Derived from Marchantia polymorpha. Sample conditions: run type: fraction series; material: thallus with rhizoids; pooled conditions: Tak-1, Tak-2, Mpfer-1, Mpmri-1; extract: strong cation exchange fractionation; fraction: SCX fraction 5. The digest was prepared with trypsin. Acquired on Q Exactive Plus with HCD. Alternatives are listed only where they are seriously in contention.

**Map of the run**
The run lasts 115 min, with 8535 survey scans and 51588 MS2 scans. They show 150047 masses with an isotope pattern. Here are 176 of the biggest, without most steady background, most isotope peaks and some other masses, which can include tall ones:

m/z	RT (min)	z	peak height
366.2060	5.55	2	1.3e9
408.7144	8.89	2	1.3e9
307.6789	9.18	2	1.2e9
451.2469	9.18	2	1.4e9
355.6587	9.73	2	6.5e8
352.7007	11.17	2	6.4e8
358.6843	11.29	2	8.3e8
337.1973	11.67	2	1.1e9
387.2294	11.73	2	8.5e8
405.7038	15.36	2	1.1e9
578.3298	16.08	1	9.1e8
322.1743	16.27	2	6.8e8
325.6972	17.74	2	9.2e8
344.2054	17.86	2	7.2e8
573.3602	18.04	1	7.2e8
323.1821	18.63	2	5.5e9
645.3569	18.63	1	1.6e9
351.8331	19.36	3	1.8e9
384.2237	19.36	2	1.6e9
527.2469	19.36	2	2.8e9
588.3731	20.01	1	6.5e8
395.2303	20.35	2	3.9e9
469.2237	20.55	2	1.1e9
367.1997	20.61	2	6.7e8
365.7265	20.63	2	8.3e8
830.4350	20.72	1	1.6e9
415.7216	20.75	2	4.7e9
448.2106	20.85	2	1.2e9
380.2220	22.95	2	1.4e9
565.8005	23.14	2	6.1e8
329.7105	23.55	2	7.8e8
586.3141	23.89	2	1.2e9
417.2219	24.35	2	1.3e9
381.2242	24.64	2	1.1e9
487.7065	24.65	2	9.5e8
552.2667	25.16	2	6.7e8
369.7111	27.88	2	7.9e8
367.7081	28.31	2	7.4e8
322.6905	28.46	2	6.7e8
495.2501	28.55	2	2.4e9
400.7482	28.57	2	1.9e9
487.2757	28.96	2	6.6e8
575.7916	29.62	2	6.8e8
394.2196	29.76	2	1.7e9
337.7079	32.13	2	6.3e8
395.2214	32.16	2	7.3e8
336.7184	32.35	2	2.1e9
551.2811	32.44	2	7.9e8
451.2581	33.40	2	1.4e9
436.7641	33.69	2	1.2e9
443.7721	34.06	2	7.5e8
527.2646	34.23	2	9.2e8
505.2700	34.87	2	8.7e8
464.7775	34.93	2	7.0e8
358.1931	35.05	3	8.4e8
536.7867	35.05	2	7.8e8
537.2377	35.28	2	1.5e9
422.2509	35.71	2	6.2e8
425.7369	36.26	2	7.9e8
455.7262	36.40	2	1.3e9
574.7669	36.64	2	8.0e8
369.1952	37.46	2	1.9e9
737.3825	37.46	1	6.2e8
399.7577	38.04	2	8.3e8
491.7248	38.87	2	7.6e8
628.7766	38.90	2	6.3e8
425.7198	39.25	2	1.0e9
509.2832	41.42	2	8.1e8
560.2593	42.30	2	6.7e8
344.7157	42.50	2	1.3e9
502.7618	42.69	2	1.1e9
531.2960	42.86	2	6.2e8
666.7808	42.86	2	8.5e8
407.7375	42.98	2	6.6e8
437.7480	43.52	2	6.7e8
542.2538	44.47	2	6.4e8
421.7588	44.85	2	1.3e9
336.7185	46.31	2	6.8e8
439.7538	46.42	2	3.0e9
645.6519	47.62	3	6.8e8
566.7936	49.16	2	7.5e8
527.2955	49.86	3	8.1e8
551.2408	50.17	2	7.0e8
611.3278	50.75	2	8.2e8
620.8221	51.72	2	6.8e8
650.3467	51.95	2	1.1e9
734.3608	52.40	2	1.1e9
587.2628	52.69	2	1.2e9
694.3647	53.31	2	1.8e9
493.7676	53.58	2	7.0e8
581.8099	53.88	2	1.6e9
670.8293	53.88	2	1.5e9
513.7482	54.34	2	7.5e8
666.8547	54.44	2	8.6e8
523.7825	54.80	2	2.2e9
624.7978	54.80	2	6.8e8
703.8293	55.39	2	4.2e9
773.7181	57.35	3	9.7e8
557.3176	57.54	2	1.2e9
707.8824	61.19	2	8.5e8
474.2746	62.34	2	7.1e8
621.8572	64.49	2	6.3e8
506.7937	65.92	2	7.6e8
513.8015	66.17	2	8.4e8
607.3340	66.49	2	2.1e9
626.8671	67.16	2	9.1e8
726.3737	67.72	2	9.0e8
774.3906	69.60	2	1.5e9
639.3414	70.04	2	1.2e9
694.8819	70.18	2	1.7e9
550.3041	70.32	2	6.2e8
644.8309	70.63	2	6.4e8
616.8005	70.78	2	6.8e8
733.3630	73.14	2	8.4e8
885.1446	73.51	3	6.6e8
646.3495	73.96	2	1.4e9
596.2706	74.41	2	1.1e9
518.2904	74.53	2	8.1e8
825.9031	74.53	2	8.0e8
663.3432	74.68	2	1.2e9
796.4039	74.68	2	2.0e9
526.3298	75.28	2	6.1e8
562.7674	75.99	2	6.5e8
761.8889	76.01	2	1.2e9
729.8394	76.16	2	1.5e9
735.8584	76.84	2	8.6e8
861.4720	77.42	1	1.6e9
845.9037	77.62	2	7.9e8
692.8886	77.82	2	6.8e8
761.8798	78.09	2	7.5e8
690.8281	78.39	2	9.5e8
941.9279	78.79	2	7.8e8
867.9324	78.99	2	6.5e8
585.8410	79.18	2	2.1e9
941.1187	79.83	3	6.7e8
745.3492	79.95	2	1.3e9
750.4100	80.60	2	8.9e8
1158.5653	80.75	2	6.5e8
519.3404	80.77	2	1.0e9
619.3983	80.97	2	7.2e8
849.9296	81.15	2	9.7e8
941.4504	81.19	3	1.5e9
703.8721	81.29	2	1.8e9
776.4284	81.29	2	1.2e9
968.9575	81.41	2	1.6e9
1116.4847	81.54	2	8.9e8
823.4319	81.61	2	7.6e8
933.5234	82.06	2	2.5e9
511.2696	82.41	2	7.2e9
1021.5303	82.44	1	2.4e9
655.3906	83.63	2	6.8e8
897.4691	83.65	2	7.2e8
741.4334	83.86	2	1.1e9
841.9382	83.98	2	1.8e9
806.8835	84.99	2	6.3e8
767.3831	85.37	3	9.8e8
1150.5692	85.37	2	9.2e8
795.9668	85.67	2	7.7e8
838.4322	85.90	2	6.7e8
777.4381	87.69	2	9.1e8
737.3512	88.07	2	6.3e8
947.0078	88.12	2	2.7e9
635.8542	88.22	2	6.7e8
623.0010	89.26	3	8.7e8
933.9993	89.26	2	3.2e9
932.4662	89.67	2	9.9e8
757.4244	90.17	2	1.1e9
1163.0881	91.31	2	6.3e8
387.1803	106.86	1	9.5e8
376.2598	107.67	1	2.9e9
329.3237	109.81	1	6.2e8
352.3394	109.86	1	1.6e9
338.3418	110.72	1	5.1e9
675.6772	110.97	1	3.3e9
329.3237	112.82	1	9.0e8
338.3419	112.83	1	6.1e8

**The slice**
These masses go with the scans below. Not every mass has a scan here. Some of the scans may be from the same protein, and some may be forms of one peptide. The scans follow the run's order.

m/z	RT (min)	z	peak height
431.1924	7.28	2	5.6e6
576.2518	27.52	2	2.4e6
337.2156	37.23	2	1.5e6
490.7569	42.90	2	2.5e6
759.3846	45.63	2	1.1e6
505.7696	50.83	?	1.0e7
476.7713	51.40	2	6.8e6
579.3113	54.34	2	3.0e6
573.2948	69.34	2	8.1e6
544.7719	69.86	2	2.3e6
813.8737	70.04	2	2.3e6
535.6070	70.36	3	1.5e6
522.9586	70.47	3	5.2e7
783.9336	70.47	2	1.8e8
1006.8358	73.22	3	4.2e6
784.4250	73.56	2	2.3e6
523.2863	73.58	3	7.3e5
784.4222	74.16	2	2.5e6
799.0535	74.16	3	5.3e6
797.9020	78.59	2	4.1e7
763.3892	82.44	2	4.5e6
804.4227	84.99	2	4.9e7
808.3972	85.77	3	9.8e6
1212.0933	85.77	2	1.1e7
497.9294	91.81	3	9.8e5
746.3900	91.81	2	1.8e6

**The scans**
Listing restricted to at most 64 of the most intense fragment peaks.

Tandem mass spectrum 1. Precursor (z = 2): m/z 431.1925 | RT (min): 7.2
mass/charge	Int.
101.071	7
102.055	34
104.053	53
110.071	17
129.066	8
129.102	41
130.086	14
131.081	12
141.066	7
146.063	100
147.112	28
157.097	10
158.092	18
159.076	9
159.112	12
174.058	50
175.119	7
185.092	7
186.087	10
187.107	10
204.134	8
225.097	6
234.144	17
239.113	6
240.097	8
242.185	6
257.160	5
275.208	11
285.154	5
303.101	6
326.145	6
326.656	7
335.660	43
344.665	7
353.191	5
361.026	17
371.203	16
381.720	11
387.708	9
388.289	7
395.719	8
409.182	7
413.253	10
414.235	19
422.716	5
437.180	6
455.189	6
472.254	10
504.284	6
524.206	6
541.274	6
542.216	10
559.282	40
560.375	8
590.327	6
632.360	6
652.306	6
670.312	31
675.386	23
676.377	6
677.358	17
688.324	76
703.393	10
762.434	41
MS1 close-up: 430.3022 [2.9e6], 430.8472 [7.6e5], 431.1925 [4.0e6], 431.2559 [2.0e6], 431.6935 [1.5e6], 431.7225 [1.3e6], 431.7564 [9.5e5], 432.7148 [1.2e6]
Labelled peaks: 147.11 [y1]; 234.14 [y2]; 371.20 [y3]; 472.25 [y4]; 559.28 [y5]; 688.32 [y6]; 344.67 [y6++]; 174.06 [b1]; 303.10 [b2]; 129.10 [y1-H2O]; 130.09 [y1-NH3]; 353.19 [y3-H2O]; 541.27 [y5-H2O]; 670.31 [y6-H2O]; 335.66 [y6-H2O++]; 146.06 [a1]; 225.10 [int. HS]; 239.11 [int. TH]; 326.15 [int. STH]; 455.19 [int. ESTH]; 102.06 [E immonium]; 104.05 [M immonium]; 110.07 [H immonium]
Sequence: (ac)-MESTHSK (confident)

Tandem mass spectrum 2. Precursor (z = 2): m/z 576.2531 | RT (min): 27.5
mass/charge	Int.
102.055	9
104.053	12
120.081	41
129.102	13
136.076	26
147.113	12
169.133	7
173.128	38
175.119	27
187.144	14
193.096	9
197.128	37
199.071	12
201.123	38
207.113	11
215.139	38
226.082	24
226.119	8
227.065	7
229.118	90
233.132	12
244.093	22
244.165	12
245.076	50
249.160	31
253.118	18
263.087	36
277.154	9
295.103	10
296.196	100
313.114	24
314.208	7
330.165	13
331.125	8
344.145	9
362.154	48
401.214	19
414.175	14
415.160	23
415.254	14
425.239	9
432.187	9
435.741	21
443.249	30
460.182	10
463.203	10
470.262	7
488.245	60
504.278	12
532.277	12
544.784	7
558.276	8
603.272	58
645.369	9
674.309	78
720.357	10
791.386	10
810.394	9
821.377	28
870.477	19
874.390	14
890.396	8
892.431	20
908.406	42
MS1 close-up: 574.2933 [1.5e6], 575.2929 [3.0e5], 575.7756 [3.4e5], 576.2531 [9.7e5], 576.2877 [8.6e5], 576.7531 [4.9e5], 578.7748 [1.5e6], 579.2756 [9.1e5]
Labelled peaks: 175.12 [y1]; 401.21 [y3]; 488.25 [y4]; 603.27 [y5]; 674.31 [y6]; 821.38 [y7]; 908.41 [y8]; 244.09 [b2]; 331.13 [b3]; 890.40 [y8-H2O]; 226.08 [b2-H2O]; 227.07 [b2-NH3]; 313.11 [b3-H2O]; 460.18 [b4-H2O]; 102.06 [a1]; 120.08 [F immonium]
Sequence: ENSFADSPER (confident)

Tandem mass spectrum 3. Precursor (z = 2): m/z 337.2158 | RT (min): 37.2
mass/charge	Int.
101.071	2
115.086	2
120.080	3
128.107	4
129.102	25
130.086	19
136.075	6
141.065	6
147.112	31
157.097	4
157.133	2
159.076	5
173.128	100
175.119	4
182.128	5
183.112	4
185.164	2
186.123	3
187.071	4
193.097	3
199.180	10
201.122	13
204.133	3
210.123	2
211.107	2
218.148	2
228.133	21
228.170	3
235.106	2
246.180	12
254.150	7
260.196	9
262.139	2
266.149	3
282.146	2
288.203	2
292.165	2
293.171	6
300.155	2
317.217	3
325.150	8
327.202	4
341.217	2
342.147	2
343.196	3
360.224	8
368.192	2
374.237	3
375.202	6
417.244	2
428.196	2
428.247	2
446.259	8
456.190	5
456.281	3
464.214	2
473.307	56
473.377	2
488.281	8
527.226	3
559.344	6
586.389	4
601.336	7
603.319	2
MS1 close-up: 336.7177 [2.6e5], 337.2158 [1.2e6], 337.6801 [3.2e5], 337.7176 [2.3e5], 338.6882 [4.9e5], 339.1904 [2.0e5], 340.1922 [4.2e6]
Labelled peaks: 147.11 [y1]; 204.13 [y2]; 317.22 [y3]; 374.24 [y4]; 473.31 [y5]; 586.39 [y6]; 201.12 [b2]; 129.10 [y1-H2O]; 130.09 [y1-NH3]; 186.12 [y2-H2O]; 456.28 [y5-NH3]; 183.11 [b2-H2O]; 173.13 [a2]; 157.10 [int. VG]; 228.13 [int. GLG]; 327.20 [int. VGLG]
Sequence: SLVGLGK (fairly confident) / LSAALAK (doubtful)
Different peptides fit this precursor.

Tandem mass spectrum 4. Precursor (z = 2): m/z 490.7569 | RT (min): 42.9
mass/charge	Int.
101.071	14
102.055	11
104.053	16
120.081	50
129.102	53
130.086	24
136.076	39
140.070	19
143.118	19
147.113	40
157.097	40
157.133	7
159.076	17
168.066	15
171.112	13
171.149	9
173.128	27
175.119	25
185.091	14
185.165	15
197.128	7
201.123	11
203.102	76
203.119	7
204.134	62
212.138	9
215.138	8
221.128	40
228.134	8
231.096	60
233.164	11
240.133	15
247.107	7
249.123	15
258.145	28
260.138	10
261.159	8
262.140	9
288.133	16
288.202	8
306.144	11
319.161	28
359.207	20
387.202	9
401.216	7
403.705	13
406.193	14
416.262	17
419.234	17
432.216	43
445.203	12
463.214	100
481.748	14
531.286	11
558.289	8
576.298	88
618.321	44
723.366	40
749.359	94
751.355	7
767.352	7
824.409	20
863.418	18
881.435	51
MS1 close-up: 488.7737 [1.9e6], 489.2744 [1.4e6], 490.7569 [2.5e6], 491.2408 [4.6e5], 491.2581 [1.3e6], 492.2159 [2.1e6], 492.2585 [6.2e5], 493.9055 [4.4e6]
Labelled peaks: 147.11 [y1]; 204.13 [y2]; 319.16 [y3]; 406.19 [y4]; 463.21 [y5]; 576.30 [y6]; 723.37 [y7]; 824.41 [y8]; 881.44 [y9]; 157.10 [b2]; 258.15 [b3]; 130.09 [y1-NH3]; 445.20 [y5-H2O]; 558.29 [y6-H2O]; 403.71 [y8-H2O++]; 863.42 [y9-H2O]; 432.22 [y9-H2O++]; 240.13 [b3-H2O]; 387.20 [b4-H2O]; 129.10 [a2]; 481.75 [parent-H2O++]; 143.12 [int. LG-CO]; 159.08 [int. GT]; 171.11 [int. LG]; 221.13 [int. TF-CO]; 233.16 [int. FL-CO]; 249.12 [int. TF]; 261.16 [int. FL]; 288.13 [int. GTF-H2O]; 306.14 [int. GTF]; 120.08 [F immonium]
Sequence: VGTFLGSN(deam)GK (confident)

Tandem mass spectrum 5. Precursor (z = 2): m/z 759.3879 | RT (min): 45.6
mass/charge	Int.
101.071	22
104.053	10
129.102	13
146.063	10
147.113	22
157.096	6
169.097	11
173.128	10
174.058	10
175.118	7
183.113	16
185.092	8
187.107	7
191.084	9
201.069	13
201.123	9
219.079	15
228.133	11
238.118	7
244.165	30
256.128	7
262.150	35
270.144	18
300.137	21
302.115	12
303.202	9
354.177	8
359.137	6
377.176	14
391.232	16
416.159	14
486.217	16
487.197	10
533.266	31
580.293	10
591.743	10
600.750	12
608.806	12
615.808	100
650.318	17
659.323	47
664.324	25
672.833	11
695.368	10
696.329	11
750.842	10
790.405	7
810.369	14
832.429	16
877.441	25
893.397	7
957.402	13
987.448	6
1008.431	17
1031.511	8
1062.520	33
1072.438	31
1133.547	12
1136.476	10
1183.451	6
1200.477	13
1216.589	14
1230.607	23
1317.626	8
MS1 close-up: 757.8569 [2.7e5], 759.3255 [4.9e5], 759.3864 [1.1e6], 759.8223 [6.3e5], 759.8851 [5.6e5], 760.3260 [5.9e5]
Labelled peaks: 147.11 [y1]; 244.17 [y2]; 391.23 [y3]; 790.41 [y7]; 877.44 [y8]; 1062.52 [y10]; 1133.55 [y11]; 1230.61 [y12]; 615.81 [y12++]; 1317.63 [y13]; 659.32 [y13++]; 201.12 [b2]; 129.10 [y1-H2O]; 650.32 [y13-H2O++]; 183.11 [b2-H2O]; 270.14 [b3-H2O]; 173.13 [a2]; 238.12 [int. SPA-H2O]; 256.13 [int. SPA]; 354.18 [int. PAGQ]; 101.07 [Q immonium]
Sequence: VTSPAGQSQAAEFPK (fairly confident)
Likely also present: MSVQDM(ox)NYGVDSR, charge 2, m/z 759.32; its peaks: 175.12 [y1]; 219.08 [b2]; 262.15 [y2]; 377.18 [y3]; 533.27 [y5]; 696.33 [y6]; 810.37 [y7]; 957.40 [y8]; 1072.44 [y9]

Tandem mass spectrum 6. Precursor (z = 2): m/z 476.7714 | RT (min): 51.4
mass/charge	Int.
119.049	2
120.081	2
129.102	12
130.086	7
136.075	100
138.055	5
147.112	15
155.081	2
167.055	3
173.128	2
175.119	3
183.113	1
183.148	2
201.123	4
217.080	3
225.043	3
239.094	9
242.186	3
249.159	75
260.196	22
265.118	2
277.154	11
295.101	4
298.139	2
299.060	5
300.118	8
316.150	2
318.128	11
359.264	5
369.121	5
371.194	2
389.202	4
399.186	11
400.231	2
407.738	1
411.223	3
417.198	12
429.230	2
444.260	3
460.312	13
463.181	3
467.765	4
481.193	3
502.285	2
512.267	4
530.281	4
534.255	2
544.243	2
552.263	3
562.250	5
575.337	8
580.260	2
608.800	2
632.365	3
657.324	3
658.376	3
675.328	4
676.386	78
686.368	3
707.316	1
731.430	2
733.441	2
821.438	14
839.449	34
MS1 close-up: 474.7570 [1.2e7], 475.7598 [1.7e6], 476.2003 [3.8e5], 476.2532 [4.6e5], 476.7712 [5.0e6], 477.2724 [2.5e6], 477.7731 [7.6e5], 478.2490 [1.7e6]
Labelled peaks: 147.11 [y1]; 260.20 [y2]; 359.26 [y3]; 460.31 [y4]; 575.34 [y5]; 676.39 [y6]; 839.45 [y7]; 277.15 [b2]; 129.10 [y1-H2O]; 130.09 [y1-NH3]; 242.19 [y2-H2O]; 658.38 [y6-H2O]; 821.44 [y7-H2O]; 411.22 [y7-H2O++]; 675.33 [b6-H2O]; 249.16 [a2]; 467.77 [parent-H2O++]; 173.13 [int. TV-CO]; 183.11 [int. TV-H2O]; 201.12 [int. TV]; 217.08 [int. TD]; 265.12 [int. YT]; 298.14 [int. DTV-H2O]; 300.12 [int. TDT-H2O]; 316.15 [int. DTV]; 318.13 [int. TDT]; 417.20 [int. TDTV]; 429.23 [int. DTVL]; 481.19 [int. YTDT]; 136.08 [Y immonium]
Sequence: LYTDTVLK (confident)

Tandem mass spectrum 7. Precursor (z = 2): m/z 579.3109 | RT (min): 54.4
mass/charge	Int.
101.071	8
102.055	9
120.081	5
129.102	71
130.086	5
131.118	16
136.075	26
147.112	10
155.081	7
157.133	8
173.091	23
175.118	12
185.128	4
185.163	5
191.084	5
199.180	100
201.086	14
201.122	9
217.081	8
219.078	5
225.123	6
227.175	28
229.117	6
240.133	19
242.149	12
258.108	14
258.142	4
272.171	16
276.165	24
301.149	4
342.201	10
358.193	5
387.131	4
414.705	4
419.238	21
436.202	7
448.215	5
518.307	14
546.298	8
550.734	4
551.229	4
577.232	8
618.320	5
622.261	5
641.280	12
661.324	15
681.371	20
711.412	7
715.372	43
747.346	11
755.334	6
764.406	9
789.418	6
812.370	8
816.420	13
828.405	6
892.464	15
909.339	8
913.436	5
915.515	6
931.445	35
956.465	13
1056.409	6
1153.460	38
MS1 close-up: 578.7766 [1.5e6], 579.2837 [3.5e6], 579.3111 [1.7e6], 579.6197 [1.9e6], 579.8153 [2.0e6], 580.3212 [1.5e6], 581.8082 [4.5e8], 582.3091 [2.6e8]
Labelled peaks: 175.12 [y1]; 276.17 [y2]; 448.22 [y4]; 618.32 [y6]; 715.37 [y7]; 358.19 [y7++]; 816.42 [y8]; 931.45 [y9]; 227.18 [b2]; 342.20 [b3]; 301.15 [y6-NH3++]; 913.44 [y9-H2O]; 199.18 [a2]
Sequence: LIDTPGIGDTR (confident)
Likely also present: LIVEKPFGDDADSSDK, charge 3, m/z 579.28; its peaks: 147.11 [y1]; 436.20 [y4]; 551.23 [y5]; 909.34 [y9]; 1056.41 [y10]; 1153.46 [y11]

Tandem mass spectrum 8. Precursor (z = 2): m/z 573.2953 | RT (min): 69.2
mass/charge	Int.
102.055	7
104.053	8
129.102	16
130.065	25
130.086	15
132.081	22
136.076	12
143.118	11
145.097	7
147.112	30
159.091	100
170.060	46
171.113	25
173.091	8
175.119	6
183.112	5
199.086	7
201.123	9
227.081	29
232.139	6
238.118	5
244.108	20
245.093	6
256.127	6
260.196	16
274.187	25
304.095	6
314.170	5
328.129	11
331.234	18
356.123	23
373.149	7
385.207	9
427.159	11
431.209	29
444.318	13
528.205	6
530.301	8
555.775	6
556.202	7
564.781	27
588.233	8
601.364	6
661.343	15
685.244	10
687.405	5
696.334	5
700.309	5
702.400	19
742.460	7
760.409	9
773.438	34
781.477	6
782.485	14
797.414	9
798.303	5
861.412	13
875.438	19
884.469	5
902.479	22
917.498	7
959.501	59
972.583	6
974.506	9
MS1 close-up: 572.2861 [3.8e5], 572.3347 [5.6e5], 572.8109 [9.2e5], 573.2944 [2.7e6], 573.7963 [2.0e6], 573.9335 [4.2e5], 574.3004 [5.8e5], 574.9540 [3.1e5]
Labelled peaks: 147.11 [y1]; 260.20 [y2]; 331.23 [y3]; 444.32 [y4]; 702.40 [y6]; 773.44 [y7]; 902.48 [y8]; 959.50 [y9]; 244.11 [b2]; 373.15 [b3]; 129.10 [y1-H2O]; 130.09 [y1-NH3]; 884.47 [y8-H2O]; 564.78 [parent-NH3++]; 314.17 [int. ELA]; 102.06 [E immonium]; 159.09 [W immonium]
Sequence: WGEAEELALK (confident)
Likely also present: VAVDVMQAVGR, charge 2, m/z 572.81; its peaks: 171.11 [b2]; 175.12 [y1]; 232.14 [y2]; 385.21 [b4]; 530.30 [y5]; 661.34 [y6]; 760.41 [y7]; 875.44 [y8]; 974.51 [y9]

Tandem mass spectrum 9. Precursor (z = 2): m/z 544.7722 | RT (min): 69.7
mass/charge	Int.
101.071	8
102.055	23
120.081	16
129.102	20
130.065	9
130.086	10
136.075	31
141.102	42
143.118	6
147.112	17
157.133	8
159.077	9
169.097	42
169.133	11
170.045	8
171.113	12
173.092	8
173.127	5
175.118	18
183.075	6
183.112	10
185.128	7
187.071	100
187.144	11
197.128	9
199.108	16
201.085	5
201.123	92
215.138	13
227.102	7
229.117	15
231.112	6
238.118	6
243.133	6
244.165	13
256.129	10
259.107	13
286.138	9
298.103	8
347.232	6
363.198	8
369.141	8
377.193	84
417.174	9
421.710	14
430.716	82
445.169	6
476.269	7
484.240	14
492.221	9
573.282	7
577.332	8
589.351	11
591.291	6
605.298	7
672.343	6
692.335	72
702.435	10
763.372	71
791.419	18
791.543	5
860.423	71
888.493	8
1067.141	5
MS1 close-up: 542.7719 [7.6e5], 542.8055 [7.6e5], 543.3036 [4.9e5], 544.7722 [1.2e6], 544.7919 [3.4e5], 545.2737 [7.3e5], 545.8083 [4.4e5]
Labelled peaks: 175.12 [y1]; 377.19 [y2]; 492.22 [y3]; 605.30 [y4]; 692.34 [y5]; 763.37 [y6]; 860.42 [y7]; 430.72 [y7++]; 229.12 [b2]; 484.24 [b5]; 421.71 [y7-H2O++]; 201.12 [a2]; 141.10 [int. PA-CO]; 159.08 [int. AS]; 169.10 [int. PA]; 238.12 [int. PAS-H2O]; 256.13 [int. PAS]
Sequence: DLPASIDW(ox)R (fairly confident)

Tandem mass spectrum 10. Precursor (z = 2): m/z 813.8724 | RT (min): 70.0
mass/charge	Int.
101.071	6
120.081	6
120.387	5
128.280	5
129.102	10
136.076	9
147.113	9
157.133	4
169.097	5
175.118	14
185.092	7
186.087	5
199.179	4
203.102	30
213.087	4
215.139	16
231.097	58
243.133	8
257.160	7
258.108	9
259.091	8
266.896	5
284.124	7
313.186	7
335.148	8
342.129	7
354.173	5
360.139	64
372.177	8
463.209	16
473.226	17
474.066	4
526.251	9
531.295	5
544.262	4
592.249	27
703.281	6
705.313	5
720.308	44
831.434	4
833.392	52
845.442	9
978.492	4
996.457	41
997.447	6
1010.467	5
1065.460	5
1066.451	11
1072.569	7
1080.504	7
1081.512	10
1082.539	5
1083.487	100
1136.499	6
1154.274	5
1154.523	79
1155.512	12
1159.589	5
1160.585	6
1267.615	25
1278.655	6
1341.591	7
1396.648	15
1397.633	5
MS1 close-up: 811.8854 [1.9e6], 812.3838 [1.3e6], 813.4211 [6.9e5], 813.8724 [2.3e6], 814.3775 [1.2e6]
Labelled peaks: 175.12 [y1]; 335.15 [y2]; 463.21 [y3]; 592.25 [y4]; 720.31 [y5]; 833.39 [y6]; 996.46 [y7]; 1083.49 [y8]; 1154.52 [y9]; 1267.62 [y10]; 1396.65 [y11]; 231.10 [b2]; 360.14 [b3]; 473.23 [b4]; 544.26 [b5]; 703.28 [y5-NH3]; 1066.45 [y8-NH3]; 213.09 [b2-H2O]; 342.13 [b3-H2O]; 526.25 [b5-H2O]; 203.10 [a2]; 215.14 [int. EL-CO]; 243.13 [int. EL]; 258.11 [int. QE]; 259.09 [int. EE]; 372.18 [int. EEL]; 101.07 [Q immonium]; 136.08 [Y immonium]
Sequence: TEELASYLQEQC(cam)R (confident)

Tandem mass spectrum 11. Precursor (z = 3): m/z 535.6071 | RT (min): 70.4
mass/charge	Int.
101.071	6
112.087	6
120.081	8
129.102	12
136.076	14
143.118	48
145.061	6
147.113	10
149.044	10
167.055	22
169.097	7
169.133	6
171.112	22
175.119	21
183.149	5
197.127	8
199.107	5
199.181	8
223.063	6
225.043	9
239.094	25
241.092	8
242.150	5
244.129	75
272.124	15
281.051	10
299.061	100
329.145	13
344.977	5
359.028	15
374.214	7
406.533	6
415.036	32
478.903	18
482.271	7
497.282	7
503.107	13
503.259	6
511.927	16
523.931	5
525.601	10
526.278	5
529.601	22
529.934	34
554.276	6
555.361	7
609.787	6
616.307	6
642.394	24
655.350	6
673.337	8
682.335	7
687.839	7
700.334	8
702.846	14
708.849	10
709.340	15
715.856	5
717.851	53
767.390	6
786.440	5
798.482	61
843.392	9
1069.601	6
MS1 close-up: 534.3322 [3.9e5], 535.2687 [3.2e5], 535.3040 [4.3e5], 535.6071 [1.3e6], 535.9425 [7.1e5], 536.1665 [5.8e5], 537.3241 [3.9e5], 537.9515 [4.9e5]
Labelled peaks: no ion series assigned
Sequence: unknown

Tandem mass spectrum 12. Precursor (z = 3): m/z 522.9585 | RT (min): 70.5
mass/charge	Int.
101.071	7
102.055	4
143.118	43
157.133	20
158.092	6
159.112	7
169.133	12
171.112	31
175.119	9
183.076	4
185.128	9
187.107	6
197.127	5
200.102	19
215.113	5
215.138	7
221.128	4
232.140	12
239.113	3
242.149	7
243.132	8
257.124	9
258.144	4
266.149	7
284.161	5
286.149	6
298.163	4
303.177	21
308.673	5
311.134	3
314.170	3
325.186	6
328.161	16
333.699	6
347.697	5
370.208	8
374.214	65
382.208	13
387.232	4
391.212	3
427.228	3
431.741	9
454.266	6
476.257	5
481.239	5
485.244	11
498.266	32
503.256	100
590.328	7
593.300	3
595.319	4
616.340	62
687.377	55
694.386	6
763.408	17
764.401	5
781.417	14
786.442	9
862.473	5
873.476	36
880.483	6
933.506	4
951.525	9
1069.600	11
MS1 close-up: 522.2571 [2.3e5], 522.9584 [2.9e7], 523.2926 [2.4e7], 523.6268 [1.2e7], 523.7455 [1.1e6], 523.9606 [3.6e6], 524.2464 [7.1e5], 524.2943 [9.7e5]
Labelled peaks: 175.12 [y1]; 232.14 [y2]; 303.18 [y3]; 374.21 [y4]; 503.26 [y5]; 616.34 [y6]; 308.67 [y6++]; 687.38 [y7]; 786.44 [y8]; 873.48 [y9]; 1069.60 [y11]; 171.11 [b2]; 242.15 [b3]; 370.21 [b4]; 498.27 [b5]; 595.32 [b6]; 694.39 [b7]; 781.42 [b8]; 880.48 [b9]; 951.53 [b10]; 158.09 [y1-NH3]; 215.11 [y2-NH3]; 286.15 [y3-NH3]; 485.24 [y5-H2O]; 590.33 [y12-H2O++]; 481.24 [b5-NH3]; 763.41 [b8-H2O]; 862.47 [b9-H2O]; 933.51 [b10-H2O]; 143.12 [a2]; 157.13 [int. AI-CO]; 159.11 [int. VS-CO]; 169.13 [int. PV-CO]; 185.13 [int. AI]; 187.11 [int. VS]; 197.13 [int. PV]; 200.10 [int. AQ]; 215.14 [int. IE-CO]; 243.13 [int. IE]; 257.12 [int. QQ]; 258.14 [int. SVA]; 266.15 [int. PVS-H2O]; 284.16 [int. PVS]; 314.17 [int. AIE]; 325.19 [int. QPV]; 328.16 [int. AQQ]; 427.23 [int. VAQQ]; 454.27 [int. PVSVA]; 101.07 [Q immonium]; 102.06 [E immonium]
Sequence: AVAQQPVSVAIEAAGR (confident)

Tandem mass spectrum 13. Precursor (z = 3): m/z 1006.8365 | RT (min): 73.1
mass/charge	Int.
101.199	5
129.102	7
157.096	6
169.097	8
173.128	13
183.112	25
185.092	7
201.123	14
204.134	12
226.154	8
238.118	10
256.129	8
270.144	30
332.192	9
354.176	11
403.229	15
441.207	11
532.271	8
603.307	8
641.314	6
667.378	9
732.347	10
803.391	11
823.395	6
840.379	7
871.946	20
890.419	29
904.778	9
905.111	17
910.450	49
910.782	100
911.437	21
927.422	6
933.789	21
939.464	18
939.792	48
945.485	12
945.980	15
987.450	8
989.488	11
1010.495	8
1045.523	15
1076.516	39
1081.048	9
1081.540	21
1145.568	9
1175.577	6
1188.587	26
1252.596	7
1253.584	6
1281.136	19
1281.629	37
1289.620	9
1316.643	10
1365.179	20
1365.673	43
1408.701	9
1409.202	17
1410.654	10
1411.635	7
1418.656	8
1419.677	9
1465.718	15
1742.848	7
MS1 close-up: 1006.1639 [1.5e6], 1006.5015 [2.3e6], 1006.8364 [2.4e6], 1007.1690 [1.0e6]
Labelled peaks: 204.13 [y2]; 332.19 [y3]; 403.23 [y4]; 532.27 [y5]; 603.31 [y6]; 732.35 [y7]; 803.39 [y8]; 890.42 [y9]; 989.49 [y10]; 1076.52 [y11]; 1175.58 [y12]; 1289.62 [y13]; 1418.66 [y14]; 871.95 [y17++]; 945.49 [y18++]; 1045.52 [y20++]; 1081.05 [y21++]; 1188.59 [y23++]; 1252.60 [y24++]; 1281.14 [y25++]; 1316.64 [y26++]; 1365.18 [y27++]; 910.45 [y27+++]; 1408.70 [y28++]; 939.46 [y28+++]; 201.12 [b2]; 641.31 [b7]; 129.10 [y1-H2O]; 183.11 [b2-H2O]; 270.14 [b3-H2O]; 173.13 [a2]; 157.10 [int. SP-CO]; 169.10 [int. PA]; 185.09 [int. SP]; 226.15 [int. PK]; 238.12 [int. SPA-H2O]; 256.13 [int. SPA]; 354.18 [int. PAGQ]; 441.21 [int. PAGQS]; 667.38 [int. PKVENV]; 910.78 [y27+++ isotope]; 939.79 [y28+++ isotope]; 945.98 [y18++ isotope]; 1081.54 [y21++ isotope]; 1281.63 [y25++ isotope]; 1365.67 [y27++ isotope]; 1409.20 [y28++ isotope]
Sequence: VTSPAGQSQAAEFPKVENVSVSAEAEAQGK with an M+2 precursor (confident)

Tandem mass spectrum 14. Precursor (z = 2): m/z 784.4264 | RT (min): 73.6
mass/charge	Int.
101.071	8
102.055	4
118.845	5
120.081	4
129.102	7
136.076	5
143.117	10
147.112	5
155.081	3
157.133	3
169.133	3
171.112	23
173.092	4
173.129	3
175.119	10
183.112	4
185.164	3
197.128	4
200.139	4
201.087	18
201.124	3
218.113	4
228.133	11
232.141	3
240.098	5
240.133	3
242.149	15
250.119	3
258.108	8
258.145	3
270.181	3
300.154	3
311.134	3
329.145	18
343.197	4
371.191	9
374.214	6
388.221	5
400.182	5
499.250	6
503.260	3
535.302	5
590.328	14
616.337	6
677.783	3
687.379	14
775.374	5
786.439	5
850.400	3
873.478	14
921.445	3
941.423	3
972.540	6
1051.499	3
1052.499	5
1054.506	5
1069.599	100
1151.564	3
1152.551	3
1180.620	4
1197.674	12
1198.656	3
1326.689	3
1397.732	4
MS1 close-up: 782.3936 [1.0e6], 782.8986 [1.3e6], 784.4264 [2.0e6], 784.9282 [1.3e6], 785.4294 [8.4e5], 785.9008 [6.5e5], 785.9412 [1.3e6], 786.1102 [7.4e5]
Compared with scan 12, the neutral mass is about 0.98 Da heavier. Shared peaks include that scan's y2, y4, y5, y6, y7, y8, y9 and y11. Shifted by that mass: that scan's b4 to 371.19, b5 to 499.25.
Labelled peaks: 175.12 [y1]; 232.14 [y2]; 374.21 [y4]; 503.26 [y5]; 616.34 [y6]; 687.38 [y7]; 786.44 [y8]; 873.48 [y9]; 972.54 [y10]; 1069.60 [y11]; 535.30 [y11++]; 1197.67 [y12]; 1326.69 [y13]; 1397.73 [y14]; 171.11 [b2]; 242.15 [b3]; 371.19 [b4]; 499.25 [b5]; 1180.62 [y12-NH3]; 590.33 [y12-H2O++]; 143.12 [a2]; 343.20 [a4]; 169.13 [int. PV-CO]; 173.09 [int. AQ(deam)-CO]; 197.13 [int. PV]; 201.09 [int. AQ(deam)]; 240.13 [int. SVA-H2O]; 258.11 [int. Q(deam)Q]; 258.15 [int. SVA]; 300.15 [int. VAQ(deam)]; 329.15 [int. AQ(deam)Q]; 101.07 [Q immonium]; 102.06 [E immonium]
Sequence: AVAQ(deam)QPVSVAIEAAGR (confident)

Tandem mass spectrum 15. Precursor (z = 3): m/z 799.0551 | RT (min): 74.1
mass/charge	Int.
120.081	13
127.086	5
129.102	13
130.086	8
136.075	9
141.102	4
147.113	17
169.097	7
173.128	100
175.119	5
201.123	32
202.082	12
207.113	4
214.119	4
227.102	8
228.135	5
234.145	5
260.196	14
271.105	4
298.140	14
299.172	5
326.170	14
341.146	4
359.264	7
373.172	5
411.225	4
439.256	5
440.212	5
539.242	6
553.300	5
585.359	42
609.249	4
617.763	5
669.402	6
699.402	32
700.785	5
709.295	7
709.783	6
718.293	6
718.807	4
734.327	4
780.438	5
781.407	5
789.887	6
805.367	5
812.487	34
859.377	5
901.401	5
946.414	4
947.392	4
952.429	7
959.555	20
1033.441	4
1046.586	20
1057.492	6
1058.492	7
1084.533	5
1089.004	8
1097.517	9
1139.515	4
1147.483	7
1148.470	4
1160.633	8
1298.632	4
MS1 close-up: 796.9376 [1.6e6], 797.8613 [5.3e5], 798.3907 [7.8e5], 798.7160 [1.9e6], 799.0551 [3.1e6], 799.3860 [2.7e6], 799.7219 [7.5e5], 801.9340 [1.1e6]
Labelled peaks: 147.11 [y1]; 260.20 [y2]; 359.26 [y3]; 585.36 [y5]; 699.40 [y6]; 812.49 [y7]; 959.56 [y8]; 1046.59 [y9]; 1160.63 [y10]; 1097.52 [y20++]; 201.12 [b2]; 373.17 [b4]; 859.38 [b8]; 946.41 [b9]; 1033.44 [b10]; 1147.48 [b11]; 617.76 [b12++]; 718.29 [b14++]; 129.10 [y1-H2O]; 130.09 [y1-NH3]; 1089.00 [y20-NH3++]; 609.25 [b12-NH3++]; 709.30 [b14-H2O++]; 709.78 [b14-NH3++]; 173.13 [a2]; 202.08 [int. NS]; 227.10 [int. PE]; 228.14 [int. LN]; 326.17 [int. PEV]; 341.15 [int. NPE]; 439.26 [int. PEVI]; 440.21 [int. NPEV]; 120.08 [F immonium]
Sequence: SLGDEKDNSSNSNSFLNPEVIK with an M+1 precursor (confident)

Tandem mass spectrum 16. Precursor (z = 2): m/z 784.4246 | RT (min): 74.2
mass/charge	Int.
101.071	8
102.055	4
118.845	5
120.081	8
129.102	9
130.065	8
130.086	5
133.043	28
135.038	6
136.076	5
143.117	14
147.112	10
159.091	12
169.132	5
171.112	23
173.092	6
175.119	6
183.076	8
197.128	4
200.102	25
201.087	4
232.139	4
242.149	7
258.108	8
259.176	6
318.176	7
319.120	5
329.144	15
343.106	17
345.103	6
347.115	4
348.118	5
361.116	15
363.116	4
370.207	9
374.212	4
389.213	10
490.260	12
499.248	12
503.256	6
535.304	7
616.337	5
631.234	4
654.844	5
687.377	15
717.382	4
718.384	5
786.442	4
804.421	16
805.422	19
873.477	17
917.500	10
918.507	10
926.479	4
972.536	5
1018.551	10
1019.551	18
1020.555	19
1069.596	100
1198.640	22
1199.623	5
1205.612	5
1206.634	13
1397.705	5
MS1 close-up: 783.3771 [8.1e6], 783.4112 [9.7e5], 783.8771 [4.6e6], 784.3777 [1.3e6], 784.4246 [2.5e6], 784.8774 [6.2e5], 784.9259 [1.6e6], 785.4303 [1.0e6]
The same precursor as scan 14. A modification may sit on another residue here, which would move the fragments between the two sites. Recurring here: scan 14's y5, y6, y7, y8, y9, y10, y11 and y11++.
Labelled peaks: 175.12 [y1]; 232.14 [y2]; 374.21 [y4]; 503.26 [y5]; 616.34 [y6]; 687.38 [y7]; 786.44 [y8]; 873.48 [y9]; 972.54 [y10]; 1069.60 [y11]; 535.30 [y11++]; 1198.64 [y12]; 171.11 [b2]; 242.15 [b3]; 370.21 [b4]; 499.25 [b5]; 654.84 [y13-H2O++]; 143.12 [a2]; 200.10 [int. AAG]; 329.14 [int. AQQ(deam)]; 101.07 [Q immonium]; 102.06 [E immonium]
Sequence: AVAQQ(deam)PVSVAIEAAGR (confident)

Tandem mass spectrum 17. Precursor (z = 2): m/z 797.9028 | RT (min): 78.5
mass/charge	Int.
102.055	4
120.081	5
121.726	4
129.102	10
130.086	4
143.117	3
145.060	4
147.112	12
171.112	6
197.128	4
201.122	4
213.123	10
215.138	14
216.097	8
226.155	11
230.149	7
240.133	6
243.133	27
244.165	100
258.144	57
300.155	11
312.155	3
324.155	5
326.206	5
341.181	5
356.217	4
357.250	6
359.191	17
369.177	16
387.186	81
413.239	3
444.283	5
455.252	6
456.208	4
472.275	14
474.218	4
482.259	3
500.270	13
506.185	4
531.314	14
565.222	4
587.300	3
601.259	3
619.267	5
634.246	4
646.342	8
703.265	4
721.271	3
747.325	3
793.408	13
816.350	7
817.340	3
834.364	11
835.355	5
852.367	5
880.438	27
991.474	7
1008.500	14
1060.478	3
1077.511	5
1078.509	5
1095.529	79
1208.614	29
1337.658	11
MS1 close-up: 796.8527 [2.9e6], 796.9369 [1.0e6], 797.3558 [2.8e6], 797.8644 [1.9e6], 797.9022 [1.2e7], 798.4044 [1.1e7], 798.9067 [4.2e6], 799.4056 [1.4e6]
Labelled peaks: 147.11 [y1]; 244.17 [y2]; 357.25 [y3]; 444.28 [y4]; 531.31 [y5]; 646.34 [y6]; 793.41 [y7]; 880.44 [y8]; 1008.50 [y9]; 1095.53 [y10]; 1208.61 [y11]; 1337.66 [y12]; 145.06 [b2]; 258.14 [b3]; 387.19 [b4]; 500.27 [b5]; 587.30 [b6]; 129.10 [y1-H2O]; 130.09 [y1-NH3]; 226.16 [y2-H2O]; 991.47 [y9-NH3]; 1077.51 [y10-H2O]; 1078.51 [y10-NH3]; 240.13 [b3-H2O]; 369.18 [b4-H2O]; 482.26 [b5-H2O]; 230.15 [a3]; 359.19 [a4]; 472.28 [a5]; 143.12 [int. GL-CO]; 171.11 [int. GL]; 201.12 [int. IS]; 215.14 [int. LE-CO]; 216.10 [int. SQ]; 243.13 [int. LE]; 300.16 [int. GLE]; 356.22 [int. LEI]; 413.24 [int. GLEI]; 102.06 [E immonium]; 120.08 [F immonium]
Sequence: SGLEISQSFDSSIPK (confident)

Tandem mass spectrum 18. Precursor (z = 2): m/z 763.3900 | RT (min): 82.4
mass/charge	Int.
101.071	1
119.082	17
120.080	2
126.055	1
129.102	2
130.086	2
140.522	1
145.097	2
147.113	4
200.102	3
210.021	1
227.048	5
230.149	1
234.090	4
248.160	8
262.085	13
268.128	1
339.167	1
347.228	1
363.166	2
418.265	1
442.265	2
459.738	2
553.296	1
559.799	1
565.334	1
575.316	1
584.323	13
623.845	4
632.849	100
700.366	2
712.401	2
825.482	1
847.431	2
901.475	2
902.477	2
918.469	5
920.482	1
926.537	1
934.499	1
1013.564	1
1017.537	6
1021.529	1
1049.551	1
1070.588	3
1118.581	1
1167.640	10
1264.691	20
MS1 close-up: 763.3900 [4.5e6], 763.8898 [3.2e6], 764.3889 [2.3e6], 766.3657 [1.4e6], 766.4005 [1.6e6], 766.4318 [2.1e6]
Labelled peaks: 147.11 [y1]; 248.16 [y2]; 347.23 [y3]; 418.27 [y4]; 565.33 [y5]; 712.40 [y6]; 825.48 [y7]; 926.54 [y8]; 1013.56 [y9]; 1070.59 [y10]; 1167.64 [y11]; 584.32 [y11++]; 1264.69 [y12]; 632.85 [y12++]; 262.09 [b2]; 129.10 [y1-H2O]; 130.09 [y1-NH3]; 230.15 [y2-H2O]; 575.32 [y11-H2O++]; 623.85 [y12-H2O++]; 234.09 [a2]; 339.17 [int. PPGS]; 553.30 [int. PPGSTI]; 120.08 [F immonium]
Sequence: TC(cam)PPGSTIFFAVTK (confident)

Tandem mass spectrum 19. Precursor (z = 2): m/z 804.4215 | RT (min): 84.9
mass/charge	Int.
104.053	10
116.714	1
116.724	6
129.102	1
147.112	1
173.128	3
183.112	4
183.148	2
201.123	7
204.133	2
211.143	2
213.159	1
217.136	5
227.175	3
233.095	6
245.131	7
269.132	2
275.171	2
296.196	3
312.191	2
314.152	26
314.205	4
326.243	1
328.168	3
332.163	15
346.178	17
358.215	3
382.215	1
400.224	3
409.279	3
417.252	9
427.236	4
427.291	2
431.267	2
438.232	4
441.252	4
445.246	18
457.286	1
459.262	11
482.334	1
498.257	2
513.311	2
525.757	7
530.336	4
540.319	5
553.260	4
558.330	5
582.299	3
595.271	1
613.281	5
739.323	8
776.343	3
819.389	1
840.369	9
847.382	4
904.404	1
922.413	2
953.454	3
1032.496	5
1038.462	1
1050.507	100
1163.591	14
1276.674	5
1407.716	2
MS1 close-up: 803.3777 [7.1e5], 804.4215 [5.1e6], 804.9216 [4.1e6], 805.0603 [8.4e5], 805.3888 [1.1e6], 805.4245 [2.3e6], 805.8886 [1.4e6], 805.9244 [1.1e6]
Labelled peaks: 147.11 [y1]; 204.13 [y2]; 275.17 [y3]; 438.23 [y4]; 553.26 [y5]; 739.32 [y7]; 840.37 [y8]; 953.45 [y9]; 1050.51 [y10]; 525.76 [y10++]; 1163.59 [y11]; 582.30 [y11++]; 1276.67 [y12]; 1407.72 [y13]; 201.12 [b2]; 332.16 [b3]; 445.25 [b4]; 558.33 [b5]; 129.10 [y1-H2O]; 1032.50 [y10-H2O]; 183.11 [b2-H2O]; 314.15 [b3-H2O]; 427.24 [b4-H2O]; 540.32 [b5-H2O]; 173.13 [a2]; 417.25 [a4]; 530.34 [a5]; 183.15 [int. LP-CO]; 211.14 [int. LP]; 217.14 [int. ML-CO]; 227.18 [int. LL]; 233.10 [int. TM]; 245.13 [int. ML]; 312.19 [int. PLT]; 328.17 [int. TML-H2O]; 346.18 [int. TML]; 358.22 [int. MLL]; 459.26 [int. TMLL]; 498.26 [int. PLTGE]; 613.28 [int. PLTGED]; 104.05 [M immonium]
Sequence: VTMLLPLTGEDYAGK (confident)

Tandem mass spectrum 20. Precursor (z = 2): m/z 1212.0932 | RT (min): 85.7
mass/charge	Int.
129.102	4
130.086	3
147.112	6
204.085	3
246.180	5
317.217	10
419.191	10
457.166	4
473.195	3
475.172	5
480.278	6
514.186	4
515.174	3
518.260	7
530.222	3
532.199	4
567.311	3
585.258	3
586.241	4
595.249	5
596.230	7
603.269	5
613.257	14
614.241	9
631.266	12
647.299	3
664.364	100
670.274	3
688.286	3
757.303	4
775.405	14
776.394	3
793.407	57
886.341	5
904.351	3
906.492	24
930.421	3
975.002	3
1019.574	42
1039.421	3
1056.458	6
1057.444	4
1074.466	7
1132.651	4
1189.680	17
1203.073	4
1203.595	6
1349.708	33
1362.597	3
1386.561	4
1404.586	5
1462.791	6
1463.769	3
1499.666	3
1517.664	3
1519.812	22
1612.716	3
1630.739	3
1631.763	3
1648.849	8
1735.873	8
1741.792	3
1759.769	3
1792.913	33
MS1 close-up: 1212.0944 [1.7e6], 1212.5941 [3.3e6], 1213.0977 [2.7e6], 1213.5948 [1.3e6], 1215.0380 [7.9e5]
Labelled peaks: 147.11 [y1]; 246.18 [y2]; 317.22 [y3]; 480.28 [y4]; 567.31 [y5]; 664.36 [y6]; 793.41 [y7]; 906.49 [y8]; 1019.57 [y9]; 1132.65 [y10]; 1189.68 [y11]; 1349.71 [y12]; 1462.79 [y13]; 1519.81 [y14]; 1648.85 [y15]; 1735.87 [y16]; 1792.91 [y17]; 975.00 [y19++]; 475.17 [b5]; 532.20 [b6]; 631.27 [b7]; 688.29 [b8]; 1074.47 [b12]; 129.10 [y1-H2O]; 130.09 [y1-NH3]; 457.17 [b5-H2O]; 514.19 [b6-H2O]; 515.17 [b6-NH3]; 613.26 [b7-H2O]; 614.24 [b7-NH3]; 670.27 [b8-H2O]; 757.30 [b9-H2O]; 1056.46 [b12-H2O]; 1057.44 [b12-NH3]; 1499.67 [b16-H2O]; 1741.79 [b18-H2O]; 603.27 [a7]; 1203.07 [parent-H2O++]; 419.19 [int. PSYA]; 518.26 [int. PSYAV]
Sequence: GTNSDGVGSEGIC(cam)GILIEPSYAVK (confident)

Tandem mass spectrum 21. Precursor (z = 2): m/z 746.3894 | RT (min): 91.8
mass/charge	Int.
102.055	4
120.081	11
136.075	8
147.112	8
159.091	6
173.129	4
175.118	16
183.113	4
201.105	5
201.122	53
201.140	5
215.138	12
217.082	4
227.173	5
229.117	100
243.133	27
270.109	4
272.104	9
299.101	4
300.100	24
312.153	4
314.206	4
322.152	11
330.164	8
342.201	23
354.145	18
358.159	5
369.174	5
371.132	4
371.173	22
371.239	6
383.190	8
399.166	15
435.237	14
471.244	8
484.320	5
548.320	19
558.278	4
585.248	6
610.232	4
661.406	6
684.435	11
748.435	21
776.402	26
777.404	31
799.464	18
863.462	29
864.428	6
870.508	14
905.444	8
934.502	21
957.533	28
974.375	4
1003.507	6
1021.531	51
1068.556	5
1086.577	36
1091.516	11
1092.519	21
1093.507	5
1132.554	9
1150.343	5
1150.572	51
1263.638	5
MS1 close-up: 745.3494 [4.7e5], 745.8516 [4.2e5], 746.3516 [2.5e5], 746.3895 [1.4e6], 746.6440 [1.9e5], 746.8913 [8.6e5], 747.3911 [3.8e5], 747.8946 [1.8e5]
Labelled peaks: 175.12 [y1]; 322.15 [y2]; 435.24 [y3]; 548.32 [y4]; 661.41 [y5]; 748.44 [y6]; 863.46 [y7]; 934.50 [y8]; 1021.53 [y9]; 1150.57 [y10]; 229.12 [b2]; 342.20 [b3]; 471.24 [b4]; 558.28 [b5]; 371.24 [y3-CH4SO]; 484.32 [y4-CH4SO]; 684.44 [y6-CH4SO]; 799.46 [y7-CH4SO]; 957.53 [y9-CH4SO]; 1086.58 [y10-CH4SO]; 1132.55 [y10-H2O]; 201.12 [a2]; 314.21 [a3]; 215.14 [int. IE-CO]; 217.08 [int. ES]; 227.17 [int. LI]; 243.13 [int. IE]; 312.15 [int. IES-H2O]; 330.16 [int. IES]; 102.06 [E immonium]
Sequence: DLIESADSILLM(ox)R (confident)

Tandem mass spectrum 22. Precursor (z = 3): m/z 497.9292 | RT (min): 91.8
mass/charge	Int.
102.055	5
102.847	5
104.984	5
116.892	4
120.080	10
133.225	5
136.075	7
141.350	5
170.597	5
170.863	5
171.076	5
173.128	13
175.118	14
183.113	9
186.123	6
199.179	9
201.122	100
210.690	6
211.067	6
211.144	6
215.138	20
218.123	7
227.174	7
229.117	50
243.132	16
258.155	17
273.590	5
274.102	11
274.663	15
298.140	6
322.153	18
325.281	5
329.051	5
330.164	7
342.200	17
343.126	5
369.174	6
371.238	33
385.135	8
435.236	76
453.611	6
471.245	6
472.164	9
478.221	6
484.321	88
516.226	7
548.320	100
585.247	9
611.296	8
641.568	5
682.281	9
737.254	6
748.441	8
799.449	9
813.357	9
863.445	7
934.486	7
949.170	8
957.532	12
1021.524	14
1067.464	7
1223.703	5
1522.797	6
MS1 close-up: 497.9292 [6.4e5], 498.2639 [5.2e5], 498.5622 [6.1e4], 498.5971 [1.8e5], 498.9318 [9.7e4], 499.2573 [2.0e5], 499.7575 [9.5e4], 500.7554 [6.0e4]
The same neutral mass as scan 21, in a different charge state and at about the same time. Recurring here: scan 21's b4, y1, y2, y3, y4, y6, y8 and y9.
Labelled peaks: 175.12 [y1]; 322.15 [y2]; 435.24 [y3]; 218.12 [y3++]; 548.32 [y4]; 274.66 [y4++]; 748.44 [y6]; 934.49 [y8]; 1021.52 [y9]; 229.12 [b2]; 342.20 [b3]; 471.25 [b4]; 258.16 [y2-CH4SO]; 371.24 [y3-CH4SO]; 186.12 [y3-CH4SO++]; 484.32 [y4-CH4SO]; 957.53 [y9-CH4SO]; 611.30 [b6-H2O]; 813.36 [b8-H2O]; 201.12 [a2]; 199.18 [int. LI-CO]; 215.14 [int. IE-CO]; 227.17 [int. LI]; 243.13 [int. IE]; 274.10 [int. SAD]; 330.16 [int. IES]; 102.06 [E immonium]
Sequence: DLIESADSILLM(ox)R (confident)

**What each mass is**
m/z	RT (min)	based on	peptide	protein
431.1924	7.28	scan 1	(ac)-MESTHSK	Chalcone-flavonone isomerase family protein (A0AAF6BNR7)
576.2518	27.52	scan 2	ENSFADSPER	Conserved oligomeric Golgi complex subunit 1 (A0A176VIL8)
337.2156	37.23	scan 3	SLVGLGK	-
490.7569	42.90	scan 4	VGTFLGSN(deam)GK	Conserved oligomeric Golgi complex subunit 1 (A0A176VIL8)
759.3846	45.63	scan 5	VTSPAGQSQAAEFPK	Chalcone-flavonone isomerase family protein (A0AAF6BNR7)
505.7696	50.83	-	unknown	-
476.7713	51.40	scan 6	LYTDTVLK	Conserved oligomeric Golgi complex subunit 1 (A0A176VIL8)
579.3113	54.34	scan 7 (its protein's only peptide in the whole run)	LIDTPGIGDTR	G domain-containing protein (A0AAF6AZW9) (rests on one peptide)
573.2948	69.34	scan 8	WGEAEELALK	Chalcone-flavonone isomerase family protein (A0AAF6BNR7)
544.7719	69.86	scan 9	DLPASIDW(ox)R	Granulins domain-containing protein (A0A176W807)
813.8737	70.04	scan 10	TEELASYLQEQC(cam)R	Conserved oligomeric Golgi complex subunit 1 (A0A176VIL8)
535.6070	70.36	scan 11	unknown	-
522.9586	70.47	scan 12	AVAQQPVSVAIEAAGR	Granulins domain-containing protein (A0A176W807)
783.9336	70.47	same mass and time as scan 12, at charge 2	AVAQQPVSVAIEAAGR	Granulins domain-containing protein (A0A176W807)
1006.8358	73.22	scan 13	VTSPAGQSQAAEFPKVENVSVSAEAEAQGK with an M+2 precursor	Chalcone-flavonone isomerase family protein (A0AAF6BNR7)
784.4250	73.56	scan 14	AVAQ(deam)QPVSVAIEAAGR	Granulins domain-containing protein (A0A176W807)
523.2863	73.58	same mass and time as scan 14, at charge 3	AVAQ(deam)QPVSVAIEAAGR	Granulins domain-containing protein (A0A176W807)
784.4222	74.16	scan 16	AVAQQ(deam)PVSVAIEAAGR	Granulins domain-containing protein (A0A176W807)
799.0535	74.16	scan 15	SLGDEKDNSSNSNSFLNPEVIK with an M+1 precursor	Conserved oligomeric Golgi complex subunit 1 (A0A176VIL8)
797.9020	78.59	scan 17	SGLEISQSFDSSIPK	Chalcone-flavonone isomerase family protein (A0AAF6BNR7)
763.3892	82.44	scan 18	TC(cam)PPGSTIFFAVTK	Chalcone-flavonone isomerase family protein (A0AAF6BNR7)
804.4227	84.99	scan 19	VTMLLPLTGEDYAGK	Chalcone-flavonone isomerase family protein (A0AAF6BNR7)
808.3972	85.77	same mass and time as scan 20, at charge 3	GTNSDGVGSEGIC(cam)GILIEPSYAVK	Granulins domain-containing protein (A0A176W807)
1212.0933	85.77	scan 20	GTNSDGVGSEGIC(cam)GILIEPSYAVK	Granulins domain-containing protein (A0A176W807)
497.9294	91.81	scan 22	DLIESADSILLM(ox)R	Conserved oligomeric Golgi complex subunit 1 (A0A176VIL8)
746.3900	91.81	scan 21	DLIESADSILLM(ox)R	Conserved oligomeric Golgi complex subunit 1 (A0A176VIL8)

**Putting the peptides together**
- Scans 1, 5, 8, 13, 17, 18 and 19: 7 peptides of Chalcone-flavonone isomerase family protein (Mp_6g05290, A0AAF6BNR7). These scans cover residues 1-37, 146-160, 175-184 and 194-222 of its 279 residues.
- Scans 2, 4, 6, 10, 15, 21 and 22: 6 peptides of Conserved oligomeric Golgi complex subunit 1 (AXG93_2269s1150, A0A176VIL8). These scans cover residues 59-71, 533-554, 583-595, 635-644, 708-717 and 979-986 of its 1209 residues.
- Scans 9, 12, 14, 16 and 20: 3 peptides of Granulins domain-containing protein (AXG93_223s1220, A0A176W807). These scans cover residues 168-176, 294-309 and 366-389 of its 502 residues.